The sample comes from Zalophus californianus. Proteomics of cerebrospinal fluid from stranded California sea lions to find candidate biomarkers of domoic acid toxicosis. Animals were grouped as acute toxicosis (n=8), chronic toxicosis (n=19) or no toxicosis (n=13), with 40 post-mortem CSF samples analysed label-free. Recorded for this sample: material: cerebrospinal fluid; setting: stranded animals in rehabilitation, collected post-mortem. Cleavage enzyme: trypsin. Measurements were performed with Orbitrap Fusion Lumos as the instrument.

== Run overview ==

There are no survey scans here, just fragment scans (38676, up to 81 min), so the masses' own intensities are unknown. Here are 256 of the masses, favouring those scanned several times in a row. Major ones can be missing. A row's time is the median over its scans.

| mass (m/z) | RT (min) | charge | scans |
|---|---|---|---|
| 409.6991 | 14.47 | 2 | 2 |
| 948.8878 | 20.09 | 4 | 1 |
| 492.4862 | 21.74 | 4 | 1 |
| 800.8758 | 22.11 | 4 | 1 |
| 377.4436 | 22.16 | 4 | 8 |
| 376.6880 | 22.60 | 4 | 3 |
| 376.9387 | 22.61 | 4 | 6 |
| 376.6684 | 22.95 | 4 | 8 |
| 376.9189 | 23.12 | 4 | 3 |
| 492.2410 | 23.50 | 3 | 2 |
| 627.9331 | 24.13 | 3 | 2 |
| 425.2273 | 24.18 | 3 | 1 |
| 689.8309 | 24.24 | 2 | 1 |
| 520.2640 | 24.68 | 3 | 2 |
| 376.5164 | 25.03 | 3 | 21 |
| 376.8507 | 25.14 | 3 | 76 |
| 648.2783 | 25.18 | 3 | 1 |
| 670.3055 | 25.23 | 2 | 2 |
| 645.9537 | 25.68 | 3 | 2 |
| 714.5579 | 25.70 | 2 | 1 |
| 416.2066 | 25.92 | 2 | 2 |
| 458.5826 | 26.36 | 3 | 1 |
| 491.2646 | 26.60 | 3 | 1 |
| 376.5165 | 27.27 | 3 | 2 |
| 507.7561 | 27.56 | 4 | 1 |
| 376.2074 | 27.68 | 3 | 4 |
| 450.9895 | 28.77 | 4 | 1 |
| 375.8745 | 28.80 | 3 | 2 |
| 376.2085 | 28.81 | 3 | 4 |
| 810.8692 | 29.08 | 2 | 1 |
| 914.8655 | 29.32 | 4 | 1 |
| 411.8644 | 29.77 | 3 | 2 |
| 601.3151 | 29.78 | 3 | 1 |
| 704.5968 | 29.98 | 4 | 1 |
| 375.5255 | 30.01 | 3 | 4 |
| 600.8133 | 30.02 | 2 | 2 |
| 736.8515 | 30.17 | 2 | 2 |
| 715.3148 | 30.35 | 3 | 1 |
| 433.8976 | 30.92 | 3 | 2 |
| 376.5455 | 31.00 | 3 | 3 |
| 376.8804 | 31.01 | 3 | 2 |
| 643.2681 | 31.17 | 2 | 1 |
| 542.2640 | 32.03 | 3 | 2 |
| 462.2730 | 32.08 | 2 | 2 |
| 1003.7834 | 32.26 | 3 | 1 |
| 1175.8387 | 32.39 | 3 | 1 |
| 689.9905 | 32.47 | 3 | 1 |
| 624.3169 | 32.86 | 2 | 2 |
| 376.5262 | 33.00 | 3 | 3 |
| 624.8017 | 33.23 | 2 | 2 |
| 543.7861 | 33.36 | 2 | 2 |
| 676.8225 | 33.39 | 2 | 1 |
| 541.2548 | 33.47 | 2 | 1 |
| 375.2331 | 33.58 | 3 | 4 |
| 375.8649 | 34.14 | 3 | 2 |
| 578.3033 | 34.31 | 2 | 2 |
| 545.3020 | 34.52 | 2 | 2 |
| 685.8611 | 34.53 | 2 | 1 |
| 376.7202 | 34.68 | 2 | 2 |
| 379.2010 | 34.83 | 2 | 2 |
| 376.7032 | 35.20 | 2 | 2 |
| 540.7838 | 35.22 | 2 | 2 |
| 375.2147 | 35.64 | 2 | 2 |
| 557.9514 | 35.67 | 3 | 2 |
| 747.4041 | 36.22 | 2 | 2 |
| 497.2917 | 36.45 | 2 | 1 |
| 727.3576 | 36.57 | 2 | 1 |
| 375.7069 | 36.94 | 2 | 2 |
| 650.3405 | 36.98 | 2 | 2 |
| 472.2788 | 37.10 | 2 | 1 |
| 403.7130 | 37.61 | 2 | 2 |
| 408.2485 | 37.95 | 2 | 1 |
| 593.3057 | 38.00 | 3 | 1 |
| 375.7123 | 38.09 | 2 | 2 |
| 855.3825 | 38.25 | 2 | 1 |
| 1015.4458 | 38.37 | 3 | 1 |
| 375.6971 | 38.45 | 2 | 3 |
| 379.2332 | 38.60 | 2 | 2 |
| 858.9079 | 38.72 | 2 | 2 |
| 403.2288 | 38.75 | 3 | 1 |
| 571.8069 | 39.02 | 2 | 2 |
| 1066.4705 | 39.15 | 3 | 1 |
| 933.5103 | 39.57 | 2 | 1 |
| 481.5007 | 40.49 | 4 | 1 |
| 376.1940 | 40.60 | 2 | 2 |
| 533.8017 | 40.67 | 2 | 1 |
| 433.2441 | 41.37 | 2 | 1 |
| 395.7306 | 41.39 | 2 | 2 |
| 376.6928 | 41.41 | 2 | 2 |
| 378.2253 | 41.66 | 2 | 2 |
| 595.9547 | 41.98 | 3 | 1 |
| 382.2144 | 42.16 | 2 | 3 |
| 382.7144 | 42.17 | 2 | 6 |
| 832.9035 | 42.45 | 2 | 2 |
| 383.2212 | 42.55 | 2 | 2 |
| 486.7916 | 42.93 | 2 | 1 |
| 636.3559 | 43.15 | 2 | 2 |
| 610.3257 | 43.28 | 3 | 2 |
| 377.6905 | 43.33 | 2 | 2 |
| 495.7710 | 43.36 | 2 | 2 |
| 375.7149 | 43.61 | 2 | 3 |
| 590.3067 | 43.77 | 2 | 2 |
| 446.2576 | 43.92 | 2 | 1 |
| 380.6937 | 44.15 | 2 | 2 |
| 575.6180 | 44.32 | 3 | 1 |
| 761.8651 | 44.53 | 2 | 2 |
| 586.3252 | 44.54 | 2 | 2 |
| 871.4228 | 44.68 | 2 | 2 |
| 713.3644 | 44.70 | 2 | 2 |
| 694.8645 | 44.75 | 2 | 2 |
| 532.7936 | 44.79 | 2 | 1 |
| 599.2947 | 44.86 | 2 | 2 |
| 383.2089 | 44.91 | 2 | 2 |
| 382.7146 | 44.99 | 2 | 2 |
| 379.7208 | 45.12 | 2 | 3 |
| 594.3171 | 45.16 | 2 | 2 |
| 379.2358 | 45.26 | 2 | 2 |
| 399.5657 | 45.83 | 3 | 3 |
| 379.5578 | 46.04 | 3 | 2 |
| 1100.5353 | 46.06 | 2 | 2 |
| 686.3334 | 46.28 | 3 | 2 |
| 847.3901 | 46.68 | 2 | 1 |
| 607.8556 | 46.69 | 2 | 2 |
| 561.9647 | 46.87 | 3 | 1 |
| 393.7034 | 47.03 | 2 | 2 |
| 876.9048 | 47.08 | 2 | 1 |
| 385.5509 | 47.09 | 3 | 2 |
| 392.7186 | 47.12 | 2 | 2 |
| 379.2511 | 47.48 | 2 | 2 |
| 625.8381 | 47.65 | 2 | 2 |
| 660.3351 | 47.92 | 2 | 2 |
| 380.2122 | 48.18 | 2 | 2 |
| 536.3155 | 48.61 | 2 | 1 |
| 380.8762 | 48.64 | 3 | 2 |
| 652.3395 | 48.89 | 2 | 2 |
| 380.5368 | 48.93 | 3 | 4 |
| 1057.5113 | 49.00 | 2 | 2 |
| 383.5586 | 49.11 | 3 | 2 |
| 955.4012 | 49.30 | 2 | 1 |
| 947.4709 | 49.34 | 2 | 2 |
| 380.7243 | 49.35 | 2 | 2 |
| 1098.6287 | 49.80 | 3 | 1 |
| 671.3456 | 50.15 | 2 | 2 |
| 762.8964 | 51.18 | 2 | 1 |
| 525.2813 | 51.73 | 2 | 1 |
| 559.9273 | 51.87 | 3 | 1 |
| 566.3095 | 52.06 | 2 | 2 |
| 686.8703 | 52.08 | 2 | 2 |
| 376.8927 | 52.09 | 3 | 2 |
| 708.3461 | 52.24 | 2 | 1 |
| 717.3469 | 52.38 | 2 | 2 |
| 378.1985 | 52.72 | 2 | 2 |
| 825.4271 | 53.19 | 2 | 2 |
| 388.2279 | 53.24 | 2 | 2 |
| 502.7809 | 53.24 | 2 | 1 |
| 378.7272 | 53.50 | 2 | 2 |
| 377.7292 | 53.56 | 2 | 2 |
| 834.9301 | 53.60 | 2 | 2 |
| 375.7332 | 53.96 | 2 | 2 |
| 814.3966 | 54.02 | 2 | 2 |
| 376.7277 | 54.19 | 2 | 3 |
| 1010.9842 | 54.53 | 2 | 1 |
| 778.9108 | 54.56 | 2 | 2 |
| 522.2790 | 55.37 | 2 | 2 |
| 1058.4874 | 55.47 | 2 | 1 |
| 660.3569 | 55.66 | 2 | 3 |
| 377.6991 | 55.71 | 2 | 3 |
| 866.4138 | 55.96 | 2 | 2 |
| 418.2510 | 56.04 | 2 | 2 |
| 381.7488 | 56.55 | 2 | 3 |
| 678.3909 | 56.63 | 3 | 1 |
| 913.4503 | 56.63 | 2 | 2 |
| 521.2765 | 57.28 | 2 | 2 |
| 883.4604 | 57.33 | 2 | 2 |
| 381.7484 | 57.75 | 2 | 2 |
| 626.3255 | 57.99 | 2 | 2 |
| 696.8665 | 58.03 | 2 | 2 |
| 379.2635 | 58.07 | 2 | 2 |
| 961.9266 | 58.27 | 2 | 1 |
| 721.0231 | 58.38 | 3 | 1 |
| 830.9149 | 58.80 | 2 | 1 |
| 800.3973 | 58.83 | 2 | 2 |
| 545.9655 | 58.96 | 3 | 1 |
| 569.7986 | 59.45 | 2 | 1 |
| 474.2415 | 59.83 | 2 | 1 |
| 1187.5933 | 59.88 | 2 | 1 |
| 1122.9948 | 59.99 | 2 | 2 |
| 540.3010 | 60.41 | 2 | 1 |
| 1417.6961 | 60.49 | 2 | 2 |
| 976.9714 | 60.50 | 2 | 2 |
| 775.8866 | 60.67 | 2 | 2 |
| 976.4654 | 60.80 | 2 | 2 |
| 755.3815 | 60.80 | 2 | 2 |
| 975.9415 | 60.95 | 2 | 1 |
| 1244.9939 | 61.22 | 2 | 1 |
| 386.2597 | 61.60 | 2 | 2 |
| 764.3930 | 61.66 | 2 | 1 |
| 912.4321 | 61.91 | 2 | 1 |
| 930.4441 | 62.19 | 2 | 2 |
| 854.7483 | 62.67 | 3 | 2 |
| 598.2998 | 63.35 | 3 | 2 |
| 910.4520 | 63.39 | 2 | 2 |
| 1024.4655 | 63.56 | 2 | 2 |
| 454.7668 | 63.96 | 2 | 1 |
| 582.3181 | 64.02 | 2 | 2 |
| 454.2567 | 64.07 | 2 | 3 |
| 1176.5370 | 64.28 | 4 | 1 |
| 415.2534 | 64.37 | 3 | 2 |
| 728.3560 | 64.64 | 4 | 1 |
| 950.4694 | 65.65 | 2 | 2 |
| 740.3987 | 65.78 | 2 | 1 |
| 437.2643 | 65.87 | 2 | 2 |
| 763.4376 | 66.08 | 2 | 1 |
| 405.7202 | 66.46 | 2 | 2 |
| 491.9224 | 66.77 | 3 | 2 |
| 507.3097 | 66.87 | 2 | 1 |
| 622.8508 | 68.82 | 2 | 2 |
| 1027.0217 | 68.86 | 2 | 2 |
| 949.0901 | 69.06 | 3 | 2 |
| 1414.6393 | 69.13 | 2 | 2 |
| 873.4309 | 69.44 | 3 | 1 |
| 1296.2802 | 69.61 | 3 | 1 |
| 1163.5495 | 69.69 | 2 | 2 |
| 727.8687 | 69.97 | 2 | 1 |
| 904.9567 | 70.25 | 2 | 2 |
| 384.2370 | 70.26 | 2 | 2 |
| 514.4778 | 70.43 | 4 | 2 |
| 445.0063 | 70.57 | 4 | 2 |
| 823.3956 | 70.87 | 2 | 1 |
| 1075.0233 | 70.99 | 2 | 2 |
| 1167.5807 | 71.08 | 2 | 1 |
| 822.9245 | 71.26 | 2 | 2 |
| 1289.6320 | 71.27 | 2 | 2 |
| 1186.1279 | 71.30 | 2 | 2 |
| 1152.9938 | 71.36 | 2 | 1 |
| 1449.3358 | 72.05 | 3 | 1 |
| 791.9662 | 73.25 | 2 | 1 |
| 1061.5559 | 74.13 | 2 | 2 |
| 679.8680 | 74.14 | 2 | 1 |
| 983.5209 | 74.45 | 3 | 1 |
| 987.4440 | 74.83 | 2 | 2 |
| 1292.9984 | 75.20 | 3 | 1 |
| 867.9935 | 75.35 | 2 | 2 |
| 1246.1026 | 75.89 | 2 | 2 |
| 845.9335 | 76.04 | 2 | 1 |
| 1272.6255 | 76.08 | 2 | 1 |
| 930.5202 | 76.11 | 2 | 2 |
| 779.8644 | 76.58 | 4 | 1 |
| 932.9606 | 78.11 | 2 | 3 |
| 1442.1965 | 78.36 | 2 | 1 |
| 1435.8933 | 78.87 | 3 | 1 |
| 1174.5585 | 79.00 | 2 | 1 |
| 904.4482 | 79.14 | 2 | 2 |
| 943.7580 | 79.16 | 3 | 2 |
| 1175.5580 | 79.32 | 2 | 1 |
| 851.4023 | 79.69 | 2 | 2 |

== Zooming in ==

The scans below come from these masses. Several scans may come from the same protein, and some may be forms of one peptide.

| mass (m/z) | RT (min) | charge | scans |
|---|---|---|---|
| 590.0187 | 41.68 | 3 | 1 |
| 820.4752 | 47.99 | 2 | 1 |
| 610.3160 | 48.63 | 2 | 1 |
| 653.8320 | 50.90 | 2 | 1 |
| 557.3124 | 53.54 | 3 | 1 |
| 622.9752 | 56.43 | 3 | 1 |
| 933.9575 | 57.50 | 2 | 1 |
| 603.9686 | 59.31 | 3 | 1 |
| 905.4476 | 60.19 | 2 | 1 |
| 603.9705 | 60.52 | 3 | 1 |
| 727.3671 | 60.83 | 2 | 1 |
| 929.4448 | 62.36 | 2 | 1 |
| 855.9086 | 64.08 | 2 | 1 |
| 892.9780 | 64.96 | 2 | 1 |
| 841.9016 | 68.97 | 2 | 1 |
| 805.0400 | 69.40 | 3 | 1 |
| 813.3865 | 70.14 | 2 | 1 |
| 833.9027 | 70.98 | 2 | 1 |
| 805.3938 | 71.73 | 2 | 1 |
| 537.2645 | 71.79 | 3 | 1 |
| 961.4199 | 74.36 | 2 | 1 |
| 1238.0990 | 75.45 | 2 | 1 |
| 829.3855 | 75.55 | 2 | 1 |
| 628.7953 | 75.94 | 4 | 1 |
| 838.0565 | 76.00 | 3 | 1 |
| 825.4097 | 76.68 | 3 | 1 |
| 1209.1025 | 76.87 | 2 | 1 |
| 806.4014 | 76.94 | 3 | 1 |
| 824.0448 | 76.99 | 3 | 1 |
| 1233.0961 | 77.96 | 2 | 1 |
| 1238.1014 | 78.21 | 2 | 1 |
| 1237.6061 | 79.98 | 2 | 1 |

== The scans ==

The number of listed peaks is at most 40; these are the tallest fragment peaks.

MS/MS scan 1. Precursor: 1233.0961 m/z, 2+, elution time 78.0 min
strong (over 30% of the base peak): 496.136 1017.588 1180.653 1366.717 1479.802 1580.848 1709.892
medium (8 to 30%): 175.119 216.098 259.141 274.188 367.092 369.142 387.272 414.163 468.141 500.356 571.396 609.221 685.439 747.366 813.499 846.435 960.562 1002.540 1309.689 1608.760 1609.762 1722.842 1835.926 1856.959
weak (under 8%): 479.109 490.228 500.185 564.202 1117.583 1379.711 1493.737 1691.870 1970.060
Peptide matches:
1) TNC(+47.98)ELFETLGEYGFQNALLVR [good]
What each peak is: y1 = 175.119, b2 = 216.098, y2 = 274.188, b3 = 367.092, y3 = 387.272, a4 = 468.141, b4-NH3 = 479.109, b4 = 496.136, y4 = 500.356, y5 = 571.396, b5 = 609.221, y6 = 685.439, y7 = 813.499, y8 = 960.562, y9 = 1017.588, y10 = 1180.653, y11 = 1309.689, y12 = 1366.717, y13 = 1479.802, y14 = 1580.848, y15-H2O = 1691.870, y15 = 1709.892, y16 = 1856.959, y17 = 1970.060

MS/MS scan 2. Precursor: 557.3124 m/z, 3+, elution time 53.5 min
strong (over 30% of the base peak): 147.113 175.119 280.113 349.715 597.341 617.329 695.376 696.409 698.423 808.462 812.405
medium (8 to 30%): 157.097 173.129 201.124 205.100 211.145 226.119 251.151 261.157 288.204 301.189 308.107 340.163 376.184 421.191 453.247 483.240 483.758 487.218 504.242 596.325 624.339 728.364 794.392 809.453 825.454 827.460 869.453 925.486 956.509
Peptide matches:
1) EFKPLVEEPQNLVK [good]
What each peak is: y1 = 147.113, y5++ = 301.189, internal-PQN = 340.163, y6++ = 349.715, internal-PQNL = 453.247, b5-H2O = 597.341, b6-H2O = 696.409, y6 = 698.423, y7-H2O = 809.453, b7-H2O = 825.454, y7 = 827.460, y8 = 956.509

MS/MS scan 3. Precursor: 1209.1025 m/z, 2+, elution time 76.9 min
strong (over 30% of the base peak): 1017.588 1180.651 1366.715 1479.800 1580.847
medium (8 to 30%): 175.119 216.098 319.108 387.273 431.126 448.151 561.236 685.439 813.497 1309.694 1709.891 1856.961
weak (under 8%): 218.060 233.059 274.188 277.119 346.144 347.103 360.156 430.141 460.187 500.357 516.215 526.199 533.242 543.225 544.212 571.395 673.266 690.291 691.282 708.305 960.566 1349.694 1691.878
Against scan 1, the neutral mass is about 47.99 Da lighter. Recurring here: scan 1's y9, y10, y11, y12, y13, y14, y15 and y16. Shifted by that mass: that scan's b3 to 319.108, b4 to 448.151, b5 to 561.236.
Peptide matches:
1) TNCELFETLGEYGFQNALLVR [firm]
What each peak is: y1 = 175.119, b2 = 216.098, internal-NC = 218.060, internal-CE = 233.059, y2 = 274.188, internal-FE = 277.119, b3 = 319.108, internal-CEL = 346.144, internal-NCE = 347.103, y3 = 387.273, b4-H2O = 430.141, b4-NH3 = 431.126, b4 = 448.151, internal-NCEL = 460.187, y4 = 500.357, a5 = 533.242, b5-H2O = 543.225, b5-NH3 = 544.212, b5 = 561.236, y5 = 571.395, y6 = 685.439, b6-H2O = 690.291, b6-NH3 = 691.282, b6 = 708.305, y7 = 813.497, y8 = 960.566, y9 = 1017.588, y10 = 1180.651, y11 = 1309.694, y12-NH3 = 1349.694, y12 = 1366.715, y13 = 1479.800, y14 = 1580.847, y15-H2O = 1691.878, y15 = 1709.891, y16 = 1856.961

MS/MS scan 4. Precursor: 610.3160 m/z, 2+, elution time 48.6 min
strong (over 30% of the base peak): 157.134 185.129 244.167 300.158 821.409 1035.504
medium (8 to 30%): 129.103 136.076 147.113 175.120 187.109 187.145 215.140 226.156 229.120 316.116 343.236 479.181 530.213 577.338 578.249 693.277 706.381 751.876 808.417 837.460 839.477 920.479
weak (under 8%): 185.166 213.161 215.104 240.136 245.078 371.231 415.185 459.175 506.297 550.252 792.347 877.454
Peptide matches:
1) ALDVDEAYVPK [firm]
What each peak is: y1-H2O = 129.103, imm(Y) = 136.076, y1 = 147.113, a2 = 157.134, b2 = 185.129, internal-DV-CO = 187.109, internal-DV = 215.104, y2-H2O = 226.156, internal-LD = 229.120, y2 = 244.167, internal-DE = 245.078, b3 = 300.158, internal-DEA = 316.116, y3 = 343.236, internal-VDEA = 415.185, internal-DVDE = 459.175, internal-DEAY = 479.181, y4 = 506.297, y5 = 577.338, y6 = 706.381, y7 = 821.409, y8 = 920.479, y9 = 1035.504

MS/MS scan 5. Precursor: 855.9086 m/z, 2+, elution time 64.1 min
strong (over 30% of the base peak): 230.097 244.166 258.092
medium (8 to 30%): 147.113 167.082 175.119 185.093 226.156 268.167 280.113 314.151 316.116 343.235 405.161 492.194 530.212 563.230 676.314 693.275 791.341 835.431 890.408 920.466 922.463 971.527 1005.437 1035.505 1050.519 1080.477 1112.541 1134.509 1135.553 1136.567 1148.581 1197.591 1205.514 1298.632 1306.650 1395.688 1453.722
Against scan 4, this peptide measures about 491.19 Da heavier. Shared peaks include that scan's y1, y2, y3, y8 and y9. Shifted by that mass: that scan's b2 to 676.314 (b6 here), b3 to 791.341 (b7 here).
Peptide matches:
1) PC(+57.02)FSALDVDEAYVPK [firm]
What each peak is: y1 = 147.113, y2-H2O = 226.156, a2 = 230.097, y2 = 244.166, b2 = 258.092, internal-DEA = 316.116, y3 = 343.235, b3 = 405.161, b4 = 492.194, b5 = 563.230, b6 = 676.314, b7 = 791.341, b8 = 890.408, y8 = 920.466, b9 = 1005.437, y9 = 1035.505, y10 = 1148.581, b11 = 1205.514, y12 = 1306.650, y13 = 1453.722

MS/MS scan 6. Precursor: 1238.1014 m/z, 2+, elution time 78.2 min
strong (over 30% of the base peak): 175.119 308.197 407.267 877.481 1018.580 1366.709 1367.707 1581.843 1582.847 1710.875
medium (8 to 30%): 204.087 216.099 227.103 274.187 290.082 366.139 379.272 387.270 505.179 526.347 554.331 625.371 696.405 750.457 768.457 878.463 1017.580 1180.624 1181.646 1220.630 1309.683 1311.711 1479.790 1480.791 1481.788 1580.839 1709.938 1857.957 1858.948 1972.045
Compared with scan 3, this peptide measures about 58.00 Da heavier. Shared peaks include scan 3's b2, y1, y2 and y3. Moved by the same mass: scan 3's y8 to 1018.580 (y9 here), y11 to 1367.707 (y12 here).
Peptide matches:
1) TNC(+57.02)ELFETLGEYGFQN(+0.98)ALLVR [fair]
2) TNC(+57.02)ELFETLGEYGFQ(+0.98)NALLVR [speculative]
These differ only in where the modification sits.
What each peak is for the first candidate: y1 = 175.119, b2 = 216.099, y2 = 274.187, y3 = 387.270, b4 = 505.179, y9 = 1018.580, y10 = 1181.646, y12 = 1367.707, y13 = 1480.791, y13 isotope = 1481.788, y14 = 1581.843, y14 isotope = 1582.847, y15 = 1710.875, y16 = 1857.957, y16 isotope = 1858.948

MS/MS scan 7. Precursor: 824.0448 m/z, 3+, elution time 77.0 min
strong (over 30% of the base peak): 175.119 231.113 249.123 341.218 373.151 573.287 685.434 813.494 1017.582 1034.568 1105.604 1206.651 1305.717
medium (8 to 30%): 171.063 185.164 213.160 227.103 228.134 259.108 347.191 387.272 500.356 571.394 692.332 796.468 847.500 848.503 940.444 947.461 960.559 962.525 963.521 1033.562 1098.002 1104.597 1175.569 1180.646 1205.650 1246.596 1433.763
Peptide matches:
1) EFNAETFTFHADLC(+57.02)TLPEAEK [good]
What each peak is: a2 = 249.123, b2-H2O = 259.108, y3 = 347.191, b3-H2O = 373.151, y5 = 573.287, y12++ = 692.332, y16++ = 940.444, y8 = 947.461, b19++ = 1098.002, y10 = 1175.569, y11 = 1246.596

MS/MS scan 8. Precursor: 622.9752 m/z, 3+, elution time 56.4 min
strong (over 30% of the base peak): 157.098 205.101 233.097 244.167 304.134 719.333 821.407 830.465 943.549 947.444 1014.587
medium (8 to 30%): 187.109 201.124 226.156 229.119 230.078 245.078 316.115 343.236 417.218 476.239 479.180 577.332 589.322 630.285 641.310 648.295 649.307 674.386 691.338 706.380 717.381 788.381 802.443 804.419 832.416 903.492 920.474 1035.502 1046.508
Against scan 5, this peptide measures about 156.10 Da heavier. The peaks in common include that scan's y2, y3, y8 and y9. Shifted by that mass: scan 5's b4 to 648.295 (b5 here), b5 to 719.333 (b6 here), b6 to 832.416 (b7 here), b7 to 947.444 (b8 here), b8 to 1046.508 (b9 here).
Peptide matches:
1) RPC(+57.02)FSALDVDEAYVPK [firm]
What each peak is: y2-H2O = 226.156, y2 = 244.167, internal-DEA = 316.115, y3 = 343.236, internal-DEAY = 479.180, y5 = 577.332, b5-H2O = 630.285, b5 = 648.295, a6 = 691.338, y6 = 706.380, b6 = 719.333, a7 = 804.419, y7 = 821.407, b7 = 832.416, y8 = 920.474, b8 = 947.444, y9 = 1035.502, b9 = 1046.508
Probable co-eluting peptide: TMAILQIEAEK/2 at m/z 623.84, with b2 = 233.097, b3 = 304.134, b4 = 417.218, y4 = 476.239, y5 = 589.322, y6 = 717.381, y7 = 830.465, y8 = 943.549, y9 = 1014.587

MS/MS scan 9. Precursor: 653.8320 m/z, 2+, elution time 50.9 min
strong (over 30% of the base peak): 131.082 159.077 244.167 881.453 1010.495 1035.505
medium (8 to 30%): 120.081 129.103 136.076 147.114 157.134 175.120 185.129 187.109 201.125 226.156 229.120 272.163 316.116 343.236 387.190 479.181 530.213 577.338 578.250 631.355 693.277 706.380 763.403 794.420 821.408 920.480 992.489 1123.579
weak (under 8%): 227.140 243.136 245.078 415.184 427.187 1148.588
Relative to scan 4, the neutral mass is about 87.03 Da heavier. Shared peaks include that scan's y1, y2, y3, y5, y6, y7, y8 and y9. Moved by the same mass: that scan's b2 to 272.163 (b3 here), b3 to 387.190 (b4 here).
Peptide matches:
1) SALDVDEAYVPK [firm]
What each peak is: y1-H2O = 129.103, a2 = 131.082, imm(Y) = 136.076, y1 = 147.114, internal-AL-CO = 157.134, b2 = 159.077, internal-AL = 185.129, internal-LD-CO = 201.125, y2-H2O = 226.156, y2-NH3 = 227.140, internal-LD = 229.120, y2 = 244.167, internal-DE = 245.078, b3 = 272.163, internal-DEA = 316.116, y3 = 343.236, b4 = 387.190, internal-VDEA = 415.184, internal-DEAY = 479.181, y5 = 577.338, y6 = 706.380, y7 = 821.408, y8 = 920.480, y9 = 1035.505, y10 = 1148.588

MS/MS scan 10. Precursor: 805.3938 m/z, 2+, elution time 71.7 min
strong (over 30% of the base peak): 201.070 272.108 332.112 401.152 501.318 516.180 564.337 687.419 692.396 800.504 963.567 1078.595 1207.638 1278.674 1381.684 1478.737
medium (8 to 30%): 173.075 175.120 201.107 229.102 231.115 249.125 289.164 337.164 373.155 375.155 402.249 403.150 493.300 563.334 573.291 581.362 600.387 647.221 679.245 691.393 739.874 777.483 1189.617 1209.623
Peptide matches:
1) MPCAEDYLSVVLNR [firm]
What each peak is: internal-PC-CO = 173.075, y1 = 175.120, internal-PC = 201.070, a2 = 201.107, b2 = 229.102, internal-PCA = 272.108, y2 = 289.164, b3 = 332.112, a4 = 375.155, internal-PCAE = 401.152, y3 = 402.249, b4 = 403.150, y4 = 501.318, internal-PCAED = 516.180, y5 = 600.387, b6 = 647.221, internal-PCAEDY = 679.245, y6 = 687.419, y13++ = 739.874, y7 = 800.504, y8 = 963.567, y9 = 1078.595, y10 = 1207.638, y11 = 1278.674, y12 = 1381.684, y13 = 1478.737

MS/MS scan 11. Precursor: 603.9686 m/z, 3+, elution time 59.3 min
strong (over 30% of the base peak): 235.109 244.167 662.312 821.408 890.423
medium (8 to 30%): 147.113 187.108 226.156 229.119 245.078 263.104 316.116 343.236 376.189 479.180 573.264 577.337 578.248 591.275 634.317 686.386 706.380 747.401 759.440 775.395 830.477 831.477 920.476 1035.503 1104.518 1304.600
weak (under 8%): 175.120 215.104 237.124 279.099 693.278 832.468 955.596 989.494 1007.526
Relative to scan 8, this peptide measures about 57.02 Da lighter. Shared peaks include that scan's y2, y3, y5, y6, y7, y8 and y9. Shifted by that mass: that scan's b5 to 591.275, b6 to 662.312, b7 to 775.395, b8 to 890.423, b9 to 989.494.
Peptide matches:
1) RPCFSALDVDEAYVPK [firm]
What each peak is: y1 = 147.113, internal-DV-CO = 187.108, internal-DV = 215.104, y2-H2O = 226.156, internal-LD = 229.119, internal-FS = 235.109, y2 = 244.167, internal-DE = 245.078, internal-DEA = 316.116, y3 = 343.236, internal-DEAY = 479.180, b5-H2O = 573.264, y5 = 577.337, b5 = 591.275, a6 = 634.317, b6 = 662.312, y6 = 706.380, a7 = 747.401, b7 = 775.395, y7 = 821.408, b8 = 890.423, y8 = 920.476, b9 = 989.494, y9 = 1035.503, b10 = 1104.518, b12 = 1304.600

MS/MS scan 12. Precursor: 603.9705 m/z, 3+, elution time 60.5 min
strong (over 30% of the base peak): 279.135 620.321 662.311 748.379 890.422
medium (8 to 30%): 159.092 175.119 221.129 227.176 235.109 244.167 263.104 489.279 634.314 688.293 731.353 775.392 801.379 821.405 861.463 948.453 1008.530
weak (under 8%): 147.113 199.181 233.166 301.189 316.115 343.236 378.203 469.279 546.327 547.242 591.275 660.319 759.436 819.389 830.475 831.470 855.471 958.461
The same precursor as scan 11. Recurring here: that scan's b5, b6, b7, b8, y1, y2, y3 and y7.
Peptide matches:
1) RPCFSALDVDEAYVPK [firm]
What each peak is: y1 = 147.113, y2 = 244.167, internal-DEA = 316.115, y3 = 343.236, b5 = 591.275, a6 = 634.314, b6 = 662.311, b7 = 775.392, y7 = 821.405, b8 = 890.422

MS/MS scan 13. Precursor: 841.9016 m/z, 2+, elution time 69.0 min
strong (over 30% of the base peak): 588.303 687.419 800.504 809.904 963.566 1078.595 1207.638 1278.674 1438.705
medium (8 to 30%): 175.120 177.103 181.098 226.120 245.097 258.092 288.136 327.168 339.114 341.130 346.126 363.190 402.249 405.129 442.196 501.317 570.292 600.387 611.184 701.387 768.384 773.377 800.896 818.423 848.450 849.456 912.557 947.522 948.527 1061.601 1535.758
Against scan 10, this peptide measures about 73.02 Da heavier. The peaks in common include that scan's y4, y5, y6, y7, y8, y9, y10 and y11. Moved by the same mass: scan 10's b3 to 405.129.
Peptide matches:
1) M(+15.99)PC(+57.02)AEDYLSVVLNR [firm]
What each peak is: y1 = 175.120, b2-CH4SO = 181.098, b2 = 245.097, internal-PC(+57.02) = 258.092, b3-CH4SO = 341.130, y3 = 402.249, b3 = 405.129, y4 = 501.317, y5 = 600.387, y6 = 687.419, y13++ = 768.384, y7 = 800.504, prec-CH4SO++ = 809.904, y8 = 963.566, y9 = 1078.595, y10 = 1207.638, y11 = 1278.674, y12 = 1438.705, y13 = 1535.758

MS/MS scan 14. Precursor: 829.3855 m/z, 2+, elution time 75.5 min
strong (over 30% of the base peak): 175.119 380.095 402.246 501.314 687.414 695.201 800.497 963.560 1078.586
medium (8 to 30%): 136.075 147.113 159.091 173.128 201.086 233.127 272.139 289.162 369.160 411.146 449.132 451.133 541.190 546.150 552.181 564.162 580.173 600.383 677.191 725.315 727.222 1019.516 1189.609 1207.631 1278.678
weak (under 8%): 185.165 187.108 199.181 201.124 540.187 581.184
Relative to scan 10, the neutral mass is about 47.98 Da heavier. The peaks in common include scan 10's y4, y5, y6, y7, y8, y9, y10 and y11. Moved by the same mass: that scan's b3 to 380.095, b4 to 451.133, b6 to 695.201.
Peptide matches:
1) MPC(+47.98)AEDYLSVVLNR [fair]
What each peak is: imm(Y) = 136.075, internal-LS-CO = 173.128, y1 = 175.119, internal-SV = 187.108, internal-AE = 201.086, internal-LS = 201.124, y2-NH3 = 272.139, y2 = 289.162, b3 = 380.095, y3 = 402.246, internal-PC(+47.98)AE = 449.132, b4 = 451.133, y4 = 501.314, a5 = 552.181, internal-PC(+47.98)AED = 564.162, b5 = 580.173, y5 = 600.383, b6-H2O = 677.191, y6 = 687.414, b6 = 695.201, internal-PC(+47.98)AEDY = 727.222, y7 = 800.497, y8 = 963.560, y9 = 1078.586, y10-H2O = 1189.609, y10 = 1207.631, y11 = 1278.678

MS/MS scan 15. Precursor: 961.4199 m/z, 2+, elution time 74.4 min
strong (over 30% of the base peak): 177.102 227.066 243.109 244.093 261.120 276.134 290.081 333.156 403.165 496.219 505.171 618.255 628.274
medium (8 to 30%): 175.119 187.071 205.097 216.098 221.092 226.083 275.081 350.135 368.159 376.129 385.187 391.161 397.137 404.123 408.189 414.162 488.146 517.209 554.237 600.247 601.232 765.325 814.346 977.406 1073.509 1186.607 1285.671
Peptide matches:
1) TNC(+57.02)ELFETLGEYGFQN [firm]
What each peak is: internal-GF-CO = 177.102, internal-GE = 187.071, internal-GF = 205.097, b2 = 216.098, internal-YG = 221.092, y2-H2O = 243.109, y2-NH3 = 244.093, y2 = 261.120, internal-NC(+57.02) = 275.081, internal-FQ = 276.134, internal-C(+57.02)E = 290.081, internal-GFQ = 333.156, internal-GEY = 350.135, internal-YGF = 368.159, b3 = 376.129, y3-NH3 = 391.161, internal-C(+57.02)EL = 403.165, internal-NC(+57.02)E = 404.123, y3 = 408.189, b4-NH3 = 488.146, internal-YGFQ = 496.219, b4 = 505.171, internal-NC(+57.02)EL = 517.209, b5-H2O = 600.247, b5-NH3 = 601.232, b5 = 618.255, y5 = 628.274, b6 = 765.325, y7 = 814.346, b8-H2O = 977.406

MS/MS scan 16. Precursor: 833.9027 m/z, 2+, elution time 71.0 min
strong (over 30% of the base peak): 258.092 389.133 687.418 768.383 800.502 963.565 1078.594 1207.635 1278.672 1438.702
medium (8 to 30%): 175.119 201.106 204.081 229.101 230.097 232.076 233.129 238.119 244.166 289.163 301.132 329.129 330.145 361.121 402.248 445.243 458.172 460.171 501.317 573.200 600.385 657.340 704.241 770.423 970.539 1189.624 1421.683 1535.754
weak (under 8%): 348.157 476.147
Against scan 10, the neutral mass is about 57.02 Da heavier. The peaks in common include that scan's y4, y5, y6, y7, y8, y9, y10 and y11. Moved by the same mass: scan 10's b3 to 389.133, b4 to 460.171, b6 to 704.241, y12 to 1438.702, y13 to 1535.754.
Peptide matches:
1) MPC(+57.02)AEDYLSVVLNR [firm]
What each peak is: y1 = 175.119, a2 = 201.106, internal-C(+57.02)A-CO = 204.081, b2 = 229.101, internal-PC(+57.02)-CO = 230.097, internal-C(+57.02)A = 232.076, internal-PC(+57.02) = 258.092, y2 = 289.163, internal-PC(+57.02)A = 329.129, internal-C(+57.02)AE = 361.121, b3 = 389.133, y3 = 402.248, internal-PC(+57.02)AE = 458.172, b4 = 460.171, internal-C(+57.02)AED = 476.147, y4 = 501.317, internal-PC(+57.02)AED = 573.200, y5 = 600.385, y6 = 687.418, b6 = 704.241, y13++ = 768.383, y7 = 800.502, y8 = 963.565, y9 = 1078.594, y10-H2O = 1189.624, y10 = 1207.635, y11 = 1278.672, y12-NH3 = 1421.683, y12 = 1438.702, y13 = 1535.754

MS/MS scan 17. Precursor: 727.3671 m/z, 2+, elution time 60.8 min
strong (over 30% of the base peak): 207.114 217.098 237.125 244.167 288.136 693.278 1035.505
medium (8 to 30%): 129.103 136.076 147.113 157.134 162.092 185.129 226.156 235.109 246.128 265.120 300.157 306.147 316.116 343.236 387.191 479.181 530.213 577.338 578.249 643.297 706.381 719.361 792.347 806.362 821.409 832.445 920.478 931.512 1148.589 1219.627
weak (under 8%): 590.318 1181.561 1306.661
Against scan 9, this peptide measures about 147.07 Da heavier. Recurring here: scan 9's y2, y3, y5, y6, y7, y8, y9 and y10. Moved by the same mass: that scan's b2 to 306.147 (b3 here).
Peptide matches:
1) FSALDVDEAYVPK [firm]
What each peak is: y1-H2O = 129.103, imm(Y) = 136.076, y1 = 147.113, internal-AL-CO = 157.134, internal-AL = 185.129, a2 = 207.114, b2-H2O = 217.098, y2-H2O = 226.156, b2 = 235.109, y2 = 244.167, b3-H2O = 288.136, internal-ALD = 300.157, b3 = 306.147, internal-DEA = 316.116, y3 = 343.236, internal-SALD = 387.191, internal-DEAY = 479.181, y5 = 577.338, y6 = 706.381, y7 = 821.409, y8 = 920.478, y9 = 1035.505, y10 = 1148.589, y11 = 1219.627, y12 = 1306.661

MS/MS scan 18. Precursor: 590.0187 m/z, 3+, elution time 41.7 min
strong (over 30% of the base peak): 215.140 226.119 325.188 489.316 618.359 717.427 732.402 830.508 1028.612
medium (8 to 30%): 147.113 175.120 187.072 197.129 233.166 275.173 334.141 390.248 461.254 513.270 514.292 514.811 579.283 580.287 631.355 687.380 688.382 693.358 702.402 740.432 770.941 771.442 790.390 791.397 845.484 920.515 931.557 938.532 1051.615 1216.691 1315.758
Peptide matches:
1) KVPQVSTPTLVEVSRK [firm]
What each peak is: y1 = 147.113, internal-VP = 197.129, internal-TL = 215.140, internal-PQ = 226.119, internal-VPQ = 325.188, y3 = 390.248, b9-NH3++ = 461.254, y4 = 489.316, internal-PQVST = 513.270, y14+++ = 514.292, y9++ = 514.811, y5 = 618.359, y6 = 717.427, b7 = 740.432, y14++ = 770.941, y14++ isotope = 771.442, y7 = 830.508, b9-H2O = 920.515, y8 = 931.557, b9 = 938.532, y9 = 1028.612, b10 = 1051.615, y11 = 1216.691, y12 = 1315.758

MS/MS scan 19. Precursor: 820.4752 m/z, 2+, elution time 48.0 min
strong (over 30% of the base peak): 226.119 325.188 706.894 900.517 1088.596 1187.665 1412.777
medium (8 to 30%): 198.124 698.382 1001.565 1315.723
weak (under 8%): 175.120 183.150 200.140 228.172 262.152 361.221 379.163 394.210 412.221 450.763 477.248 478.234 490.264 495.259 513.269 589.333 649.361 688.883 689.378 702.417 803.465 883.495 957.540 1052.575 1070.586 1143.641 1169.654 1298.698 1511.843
Relative to scan 18, this peptide measures about 128.10 Da lighter. Moved by the same mass: that scan's y3 to 262.152 (y2 here), y4 to 361.221 (y3 here), y5 to 490.264 (y4 here), y6 to 589.333 (y5 here), y7 to 702.417 (y6 here).
Peptide matches:
1) KVPQVSTPTLVEVSR [firm]
What each peak is: y1 = 175.120, internal-PQ-CO = 198.124, internal-PQ = 226.119, b2 = 228.172, y2 = 262.152, internal-VPQ = 325.188, y3 = 361.221, internal-PQVS = 412.221, y8++ = 450.763, y4 = 490.264, internal-PQVST = 513.269, y5 = 589.333, y12-H2O++ = 649.361, y13-NH3++ = 698.382, y6 = 702.417, y13++ = 706.894, y7 = 803.465, y8-NH3 = 883.495, y8 = 900.517, y9 = 1001.565, y10-H2O = 1070.586, y10 = 1088.596, y11-H2O = 1169.654, y11 = 1187.665, y12-NH3 = 1298.698, y12 = 1315.723, y13 = 1412.777, y14 = 1511.843

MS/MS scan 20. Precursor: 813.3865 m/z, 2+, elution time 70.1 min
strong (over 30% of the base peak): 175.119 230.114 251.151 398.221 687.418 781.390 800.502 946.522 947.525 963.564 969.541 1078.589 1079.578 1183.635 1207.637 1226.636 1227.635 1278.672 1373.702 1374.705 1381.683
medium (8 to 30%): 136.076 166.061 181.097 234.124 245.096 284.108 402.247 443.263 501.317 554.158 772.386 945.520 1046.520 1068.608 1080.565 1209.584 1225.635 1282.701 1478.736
Relative to scan 13, this peptide measures about 57.03 Da lighter. The peaks in common include scan 13's y3, y4, y6, y7, y8, y9, y10 and y11. Shifted by that mass: scan 13's y12 to 1381.683, y13 to 1478.736.
Peptide matches:
1) M(+15.99)PCAEDYLSVVLNR [good]
2) MP(+15.99)CAEDYLSVVLNR [speculative]
These differ only in where the modification sits.
What each peak is for the first candidate: imm(Y) = 136.076, y1 = 175.119, b2-CH4SO = 181.097, b2 = 245.096, b3-CH4SO = 284.108, y3 = 402.247, y4 = 501.317, y6 = 687.418, prec-CH4SO++ = 781.390, y7 = 800.502, y8 = 963.564, y9 = 1078.589, y10 = 1207.637, y11 = 1278.672, y12 = 1381.683, y13 = 1478.736

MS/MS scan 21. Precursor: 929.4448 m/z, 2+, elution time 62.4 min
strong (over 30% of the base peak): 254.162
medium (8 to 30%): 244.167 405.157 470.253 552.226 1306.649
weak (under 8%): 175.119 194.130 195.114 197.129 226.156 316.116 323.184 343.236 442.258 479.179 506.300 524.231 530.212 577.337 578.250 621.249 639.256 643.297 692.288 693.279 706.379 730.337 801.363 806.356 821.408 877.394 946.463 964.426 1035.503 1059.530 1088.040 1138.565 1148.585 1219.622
Against scan 8, this peptide measures about 9.03 Da lighter. Shared peaks include scan 8's y2, y3, y5, y6, y7 and y9. Shifted by that mass: that scan's b5 to 639.256.
Peptide matches:
1) RPC(+47.98)FSALDVDEAYVPK [good]
What each peak is: internal-VP = 197.129, y2-H2O = 226.156, y2 = 244.167, b2 = 254.162, internal-DEA = 316.116, y3 = 343.236, b3 = 405.157, internal-DEAY = 479.179, y4 = 506.300, a4 = 524.231, b4 = 552.226, y5 = 577.337, b5-H2O = 621.249, b5 = 639.256, b6-H2O = 692.288, y6 = 706.379, b7-NH3 = 806.356, y7 = 821.408, y9 = 1035.503, y10 = 1148.585, y11 = 1219.622, y12 = 1306.649

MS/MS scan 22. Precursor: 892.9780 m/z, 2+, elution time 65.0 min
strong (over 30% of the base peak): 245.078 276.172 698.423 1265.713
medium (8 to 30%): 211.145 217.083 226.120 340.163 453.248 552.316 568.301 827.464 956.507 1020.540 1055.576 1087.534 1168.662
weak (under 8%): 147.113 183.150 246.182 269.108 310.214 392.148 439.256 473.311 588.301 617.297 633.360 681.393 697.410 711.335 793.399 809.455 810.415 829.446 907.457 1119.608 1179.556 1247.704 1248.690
Compared with scan 2, this peptide measures about 115.03 Da heavier. Shared peaks include that scan's y1, y6, y7 and y8.
Peptide matches:
1) DEFKPLVEEPQNLVK [firm]
What each peak is: y1 = 147.113, internal-PL-CO = 183.150, internal-PL = 211.145, a2 = 217.083, internal-PQ = 226.120, b2 = 245.078, y2 = 246.182, internal-FK = 276.172, internal-PLV = 310.214, internal-PQN = 340.163, b3 = 392.148, internal-PLVE = 439.256, internal-PQNL = 453.248, y4 = 473.311, internal-PQNLV = 552.316, internal-PLVEE = 568.301, b5 = 617.297, y11++ = 633.360, y6-NH3 = 681.393, y12++ = 697.410, y6 = 698.423, y7-H2O = 809.455, y7 = 827.464, b7 = 829.446, y8 = 956.507, y9 = 1055.576, b9 = 1087.534, y10 = 1168.662, y11-H2O = 1247.704, y11-NH3 = 1248.690, y11 = 1265.713

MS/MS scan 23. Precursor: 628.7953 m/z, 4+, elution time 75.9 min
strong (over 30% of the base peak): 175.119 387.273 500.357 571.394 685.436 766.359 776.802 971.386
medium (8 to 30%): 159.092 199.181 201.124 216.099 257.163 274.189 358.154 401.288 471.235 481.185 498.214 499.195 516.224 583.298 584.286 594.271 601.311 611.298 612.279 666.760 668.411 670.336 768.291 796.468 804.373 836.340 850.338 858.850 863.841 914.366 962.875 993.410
Peptide matches:
1) TNC(+57.02)ELFETLGEYGFQNALLVR with a calcium ion in place of two protons (+37.947 Da) (unlocalised) [tentative]
What each peak is: y1 = 175.119, b2 = 216.099, y2-NH3 = 257.163, y2 = 274.189, y3 = 387.273, y4 = 500.357, y5 = 571.394, y6-NH3 = 668.411, y6 = 685.436, y7-NH3 = 796.468

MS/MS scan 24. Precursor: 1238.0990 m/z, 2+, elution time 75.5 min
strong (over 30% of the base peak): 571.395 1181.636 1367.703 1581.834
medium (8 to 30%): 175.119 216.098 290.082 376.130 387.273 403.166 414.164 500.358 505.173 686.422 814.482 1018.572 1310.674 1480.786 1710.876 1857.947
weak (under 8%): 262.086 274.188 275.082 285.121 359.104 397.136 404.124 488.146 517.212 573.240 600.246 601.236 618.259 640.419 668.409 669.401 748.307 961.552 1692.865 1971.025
Relative to scan 3, this peptide measures about 57.99 Da heavier. The peaks in common include that scan's b2, y1, y2, y3, y4 and y5. Shifted by that mass: that scan's y8 to 1018.572 (y9 here), y11 to 1367.703 (y12 here).
Peptide matches:
1) TNC(+57.02)ELFETLGEYGFQN(+0.98)ALLVR [firm]
What each peak is: y1 = 175.119, b2 = 216.098, internal-C(+57.02)E-CO = 262.086, y2 = 274.188, internal-NC(+57.02) = 275.082, internal-C(+57.02)E = 290.082, b3-NH3 = 359.104, b3 = 376.130, y3 = 387.273, internal-C(+57.02)EL = 403.166, internal-NC(+57.02)E = 404.124, b4-NH3 = 488.146, y4 = 500.358, b4 = 505.173, internal-NC(+57.02)EL = 517.212, y5 = 571.395, b5-H2O = 600.246, b5-NH3 = 601.236, b5 = 618.259, y6-NH3 = 669.401, y6 = 686.422, b6-NH3 = 748.307, y7 = 814.482, y8 = 961.552, y9 = 1018.572, y10 = 1181.636, y11 = 1310.674, y12 = 1367.703, y13 = 1480.786, y14 = 1581.834, y15-H2O = 1692.865, y15 = 1710.876, y16 = 1857.947, y17 = 1971.025

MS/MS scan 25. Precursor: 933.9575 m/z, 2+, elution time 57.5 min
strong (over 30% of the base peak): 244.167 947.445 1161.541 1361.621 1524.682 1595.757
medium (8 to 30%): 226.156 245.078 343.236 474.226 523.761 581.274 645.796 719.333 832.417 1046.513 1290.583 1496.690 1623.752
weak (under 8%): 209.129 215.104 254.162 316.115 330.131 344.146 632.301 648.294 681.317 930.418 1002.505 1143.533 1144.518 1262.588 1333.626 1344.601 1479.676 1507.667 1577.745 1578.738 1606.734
The same neutral mass as scan 8, in a different charge state. Recurring here: that scan's b5, b6, b7, b8, b9, y2 and y3.
Peptide matches:
1) RPC(+57.02)FSALDVDEAYVPK [firm]
What each peak is: internal-DV = 215.104, y2-H2O = 226.156, y2 = 244.167, internal-DE = 245.078, b2 = 254.162, internal-DEA = 316.115, internal-DVD = 330.131, y3 = 343.236, internal-VDE = 344.146, b8++ = 474.226, b9++ = 523.761, b10++ = 581.274, b11++ = 645.796, b5 = 648.294, b12++ = 681.317, b6 = 719.333, b7 = 832.417, b8-NH3 = 930.418, b8 = 947.445, b9 = 1046.513, b10-H2O = 1143.533, b10-NH3 = 1144.518, b10 = 1161.541, a11 = 1262.588, b11 = 1290.583, a12 = 1333.626, b12-NH3 = 1344.601, b12 = 1361.621, a13 = 1496.690, b13-NH3 = 1507.667, b13 = 1524.682, y14-H2O = 1595.757, b14-NH3 = 1606.734, b14 = 1623.752

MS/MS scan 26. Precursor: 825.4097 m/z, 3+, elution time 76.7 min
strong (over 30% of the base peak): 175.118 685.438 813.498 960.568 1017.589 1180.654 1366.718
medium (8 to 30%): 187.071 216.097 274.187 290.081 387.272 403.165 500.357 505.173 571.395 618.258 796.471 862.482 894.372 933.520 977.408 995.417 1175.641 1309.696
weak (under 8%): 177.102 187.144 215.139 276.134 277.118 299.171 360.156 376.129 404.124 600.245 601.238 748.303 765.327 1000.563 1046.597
Relative to scan 3, the neutral mass is about 57.02 Da heavier. Recurring here: that scan's y5, y6, y7, y8, y9, y10, y11 and y12. Shifted by that mass: scan 3's b3 to 376.129, b4 to 505.173, b5 to 618.258, b6 to 765.327.
Peptide matches:
1) TNC(+57.02)ELFETLGEYGFQNALLVR [firm]
What each peak is: y1 = 175.118, internal-GE = 187.071, internal-TL-CO = 187.144, internal-TL = 215.139, b2 = 216.097, y2 = 274.187, internal-FQ = 276.134, internal-FE = 277.118, internal-C(+57.02)E = 290.081, internal-NAL = 299.171, b3 = 376.129, y3 = 387.272, internal-C(+57.02)EL = 403.165, internal-NC(+57.02)E = 404.124, y4 = 500.357, b4 = 505.173, y5 = 571.395, b5-H2O = 600.245, b5 = 618.258, y6 = 685.438, b6-NH3 = 748.303, b6 = 765.327, y7-NH3 = 796.471, y7 = 813.498, b7 = 894.372, y8 = 960.568, b8-H2O = 977.408, b8 = 995.417, y9-NH3 = 1000.563, y9 = 1017.589, y10 = 1180.654, y11 = 1309.696, y12 = 1366.718

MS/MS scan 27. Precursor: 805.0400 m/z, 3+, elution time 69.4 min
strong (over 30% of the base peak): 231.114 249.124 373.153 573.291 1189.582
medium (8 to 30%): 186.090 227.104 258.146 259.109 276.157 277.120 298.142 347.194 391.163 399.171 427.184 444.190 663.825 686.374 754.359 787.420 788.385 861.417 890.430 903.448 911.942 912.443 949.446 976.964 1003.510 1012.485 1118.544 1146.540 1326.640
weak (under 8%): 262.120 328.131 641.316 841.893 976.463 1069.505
Against scan 7, this peptide measures about 57.01 Da lighter. The peaks in common include that scan's y3 and y5. Shifted by that mass, divided by the ion's charge: scan 7's y8 to 890.430, y10 to 1118.544, y11 to 1189.582, y12++ to 663.825, y16++ to 911.942.
Peptide matches:
1) EFNAETFTFHADLCTLPEAEK [firm]
What each peak is: internal-NA = 186.090, internal-PE = 227.104, a2 = 249.124, y2-H2O = 258.146, b2-H2O = 259.109, internal-FN = 262.120, y2 = 276.157, b2 = 277.120, internal-PEA = 298.142, y3 = 347.194, b3-H2O = 373.153, b3 = 391.163, internal-PEAE = 427.184, b4-H2O = 444.190, y5 = 573.291, y12++ = 663.825, y6 = 686.374, y7 = 787.420, y15++ = 861.417, y8 = 890.430, y16++ = 911.942, y16++ isotope = 912.443, y17++ = 976.463, y17++ isotope = 976.964, y9 = 1003.510, y10 = 1118.544, y11 = 1189.582, y12 = 1326.640

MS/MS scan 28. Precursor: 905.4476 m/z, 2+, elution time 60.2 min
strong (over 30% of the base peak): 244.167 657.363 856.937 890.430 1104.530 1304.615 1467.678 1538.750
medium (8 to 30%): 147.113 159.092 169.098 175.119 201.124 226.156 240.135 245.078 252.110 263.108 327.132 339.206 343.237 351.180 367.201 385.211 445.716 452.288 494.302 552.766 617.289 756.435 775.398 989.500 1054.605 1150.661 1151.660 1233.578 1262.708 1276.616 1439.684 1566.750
Same neutral mass as scan 11, at another charge. Recurring here: scan 11's b7, b8, b9, b10, b12, y1, y2 and y3.
Peptide matches:
1) RPCFSALDVDEAYVPK [firm]
What each peak is: y1 = 147.113, y2-H2O = 226.156, y2 = 244.167, internal-DE = 245.078, y3 = 343.237, b8++ = 445.716, b10++ = 552.766, b11++ = 617.289, b7 = 775.398, b8 = 890.430, b9 = 989.500, b10 = 1104.530, b11 = 1233.578, a12 = 1276.616, b12 = 1304.615, a13 = 1439.684, b13 = 1467.678, y14-H2O = 1538.750, b14 = 1566.750

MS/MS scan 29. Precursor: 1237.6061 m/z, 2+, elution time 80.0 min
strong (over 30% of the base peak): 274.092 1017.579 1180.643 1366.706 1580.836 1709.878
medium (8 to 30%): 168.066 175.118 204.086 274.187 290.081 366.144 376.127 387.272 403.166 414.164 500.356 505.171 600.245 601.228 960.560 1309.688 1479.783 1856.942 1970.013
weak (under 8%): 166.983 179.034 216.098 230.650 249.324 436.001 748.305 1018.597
The same neutral mass as scan 26, in a different charge state, but 3 min later. Shared peaks include scan 26's y2, y3, y4, y8, y9, y10, y11 and y12.
Peptide matches:
1) TNC(+57.02)ELFETLGEYGFQNALLVR [firm]
What each peak is: y1 = 175.118, b2 = 216.098, y2 = 274.187, internal-C(+57.02)E = 290.081, b3 = 376.127, y3 = 387.272, internal-C(+57.02)EL = 403.166, y4 = 500.356, b4 = 505.171, b5-H2O = 600.245, b5-NH3 = 601.228, y8 = 960.560, y9 = 1017.579, y10 = 1180.643, y11 = 1309.688, y12 = 1366.706, y13 = 1479.783, y14 = 1580.836, y15 = 1709.878, y16 = 1856.942, y17 = 1970.013

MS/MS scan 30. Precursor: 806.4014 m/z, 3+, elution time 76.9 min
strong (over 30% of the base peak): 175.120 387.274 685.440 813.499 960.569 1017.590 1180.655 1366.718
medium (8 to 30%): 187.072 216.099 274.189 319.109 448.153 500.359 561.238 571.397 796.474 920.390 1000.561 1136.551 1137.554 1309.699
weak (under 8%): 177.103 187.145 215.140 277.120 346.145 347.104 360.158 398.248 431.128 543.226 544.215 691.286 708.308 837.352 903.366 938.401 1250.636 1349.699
The same neutral mass as scan 3, in a different charge state and at about the same time. Recurring here: that scan's y5, y6, y7, y8, y9, y10, y11 and y12.
Peptide matches:
1) TNCELFETLGEYGFQNALLVR [firm]
What each peak is: y1 = 175.120, internal-GE = 187.072, internal-TL-CO = 187.145, internal-TL = 215.140, b2 = 216.099, y2 = 274.189, internal-FE = 277.120, b3 = 319.109, internal-CEL = 346.145, internal-NCE = 347.104, y3 = 387.274, b4-NH3 = 431.128, b4 = 448.153, y4 = 500.359, b5-H2O = 543.226, b5-NH3 = 544.215, b5 = 561.238, y5 = 571.397, y6 = 685.440, b6-NH3 = 691.286, b6 = 708.308, y7-NH3 = 796.474, y7 = 813.499, b7 = 837.352, b8-H2O = 920.390, b8 = 938.401, y8 = 960.569, y9-NH3 = 1000.561, y9 = 1017.590, y10 = 1180.655, y11 = 1309.699, y12-NH3 = 1349.699, y12 = 1366.718

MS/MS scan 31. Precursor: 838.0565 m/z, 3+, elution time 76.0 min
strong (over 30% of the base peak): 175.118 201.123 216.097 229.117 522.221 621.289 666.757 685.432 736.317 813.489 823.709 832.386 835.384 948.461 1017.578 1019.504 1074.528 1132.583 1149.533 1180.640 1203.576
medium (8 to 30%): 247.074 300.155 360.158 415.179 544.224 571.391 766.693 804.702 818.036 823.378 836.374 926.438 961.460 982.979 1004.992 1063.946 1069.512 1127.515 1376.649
Peptide matches:
1) TNC(+57.02)ELFETLGEYGFQNALLVR and a calcium ion in place of two protons (+37.947 Da), position not fixed by the fragments [tentative]
What each peak is: y1 = 175.118, b2 = 216.097, internal-LGE = 300.155, y5 = 571.391, y6 = 685.432, y7 = 813.489, y9 = 1017.578, y10 = 1180.640

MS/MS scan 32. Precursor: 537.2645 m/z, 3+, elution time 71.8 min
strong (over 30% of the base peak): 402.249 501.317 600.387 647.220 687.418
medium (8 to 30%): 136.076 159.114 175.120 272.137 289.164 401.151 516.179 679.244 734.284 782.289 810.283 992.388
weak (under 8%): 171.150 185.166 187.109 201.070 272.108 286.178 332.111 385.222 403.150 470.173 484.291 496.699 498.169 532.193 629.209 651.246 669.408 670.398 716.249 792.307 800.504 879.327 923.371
Same neutral mass as scan 10, at another charge and at about the same time. Shared peaks include scan 10's b6, y1, y2, y3, y4, y5, y6 and y7.
Peptide matches:
1) MPCAEDYLSVVLNR [firm]
What each peak is: imm(Y) = 136.076, internal-SV-CO = 159.114, y1 = 175.120, internal-SV = 187.109, internal-PC = 201.070, internal-PCA = 272.108, y2-NH3 = 272.137, internal-SVV = 286.178, y2 = 289.164, b3 = 332.111, y3-NH3 = 385.222, internal-PCAE = 401.151, y3 = 402.249, b4 = 403.150, y4-NH3 = 484.291, y4 = 501.317, internal-PCAED = 516.179, b5 = 532.193, y5 = 600.387, b6-H2O = 629.209, b6 = 647.220, y6-H2O = 669.408, y6-NH3 = 670.398, internal-PCAEDY = 679.244, y6 = 687.418, a7 = 782.289, y7 = 800.504, b7 = 810.283, b8 = 923.371, b9-H2O = 992.388

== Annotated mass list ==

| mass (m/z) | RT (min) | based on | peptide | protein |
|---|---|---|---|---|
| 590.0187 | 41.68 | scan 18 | KVPQVSTPTLVEVSRK | ALB |
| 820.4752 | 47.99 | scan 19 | KVPQVSTPTLVEVSR | ALB |
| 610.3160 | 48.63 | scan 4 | ALDVDEAYVPK | ALB |
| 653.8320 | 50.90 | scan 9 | SALDVDEAYVPK | ALB |
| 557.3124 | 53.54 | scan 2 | EFKPLVEEPQNLVK | ALB |
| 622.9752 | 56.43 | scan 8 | RPC(+57.02)FSALDVDEAYVPK | ALB |
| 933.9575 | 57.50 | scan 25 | RPC(+57.02)FSALDVDEAYVPK | ALB |
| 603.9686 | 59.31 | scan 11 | RPCFSALDVDEAYVPK | ALB |
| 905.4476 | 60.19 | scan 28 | RPCFSALDVDEAYVPK | ALB |
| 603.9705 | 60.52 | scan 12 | RPCFSALDVDEAYVPK | ALB |
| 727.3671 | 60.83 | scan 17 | FSALDVDEAYVPK | ALB |
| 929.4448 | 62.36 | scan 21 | RPC(+47.98)FSALDVDEAYVPK | ALB |
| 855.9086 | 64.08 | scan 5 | PC(+57.02)FSALDVDEAYVPK | ALB |
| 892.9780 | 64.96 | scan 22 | DEFKPLVEEPQNLVK | ALB |
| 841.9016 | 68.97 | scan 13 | M(+15.99)PC(+57.02)AEDYLSVVLNR | ALB |
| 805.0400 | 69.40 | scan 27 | EFNAETFTFHADLCTLPEAEK | ALB |
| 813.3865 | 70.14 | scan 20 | M(+15.99)PCAEDYLSVVLNR (site uncertain) | ALB |
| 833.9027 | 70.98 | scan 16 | MPC(+57.02)AEDYLSVVLNR | ALB |
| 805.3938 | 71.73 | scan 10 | MPCAEDYLSVVLNR | ALB |
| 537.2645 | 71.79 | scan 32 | MPCAEDYLSVVLNR | ALB |
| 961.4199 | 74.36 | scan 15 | TNC(+57.02)ELFETLGEYGFQN | ALB |
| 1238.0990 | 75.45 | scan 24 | TNC(+57.02)ELFETLGEYGFQN(+0.98)ALLVR | ALB |
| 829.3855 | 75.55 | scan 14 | MPC(+47.98)AEDYLSVVLNR (uncertain) | ALB, if the peptide is right |
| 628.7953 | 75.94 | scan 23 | TNC(+57.02)ELFETLGEYGFQNALLVR with a calcium ion in place of two protons (+37.947 Da) (unlocalised) (only a guess) | ALB, if the peptide is right |
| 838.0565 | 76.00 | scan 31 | TNC(+57.02)ELFETLGEYGFQNALLVR + a calcium ion in place of two protons (+37.947 Da) (site open) (only a guess) | ALB, if the peptide is right |
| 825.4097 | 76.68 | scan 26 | TNC(+57.02)ELFETLGEYGFQNALLVR | ALB |
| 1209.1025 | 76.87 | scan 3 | TNCELFETLGEYGFQNALLVR | ALB |
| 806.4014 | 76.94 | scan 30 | TNCELFETLGEYGFQNALLVR | ALB |
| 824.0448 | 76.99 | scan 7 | EFNAETFTFHADLC(+57.02)TLPEAEK | ALB |
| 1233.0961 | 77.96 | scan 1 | TNC(+47.98)ELFETLGEYGFQNALLVR | ALB |
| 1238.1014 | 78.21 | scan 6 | TNC(+57.02)ELFETLGEYGFQN(+0.98)ALLVR (site uncertain) | ALB |
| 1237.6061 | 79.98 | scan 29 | TNC(+57.02)ELFETLGEYGFQNALLVR | ALB |

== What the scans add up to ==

- Scans 1, 2, 3, 4, 5, 6, 7, 8, 9, 10, 11, 12, 13, 15, 16, 17, 18, 19, 20, 21, 22, 24, 25, 26, 27, 28, 29, 30 and 32: 13 peptides of Albumin (ALB, A0A6J2DJK1). These scans cover residues 399-434, 438-453, 470-483 and 509-545 of its 608 residues. Scans 14, 23 and 31 may belong here too.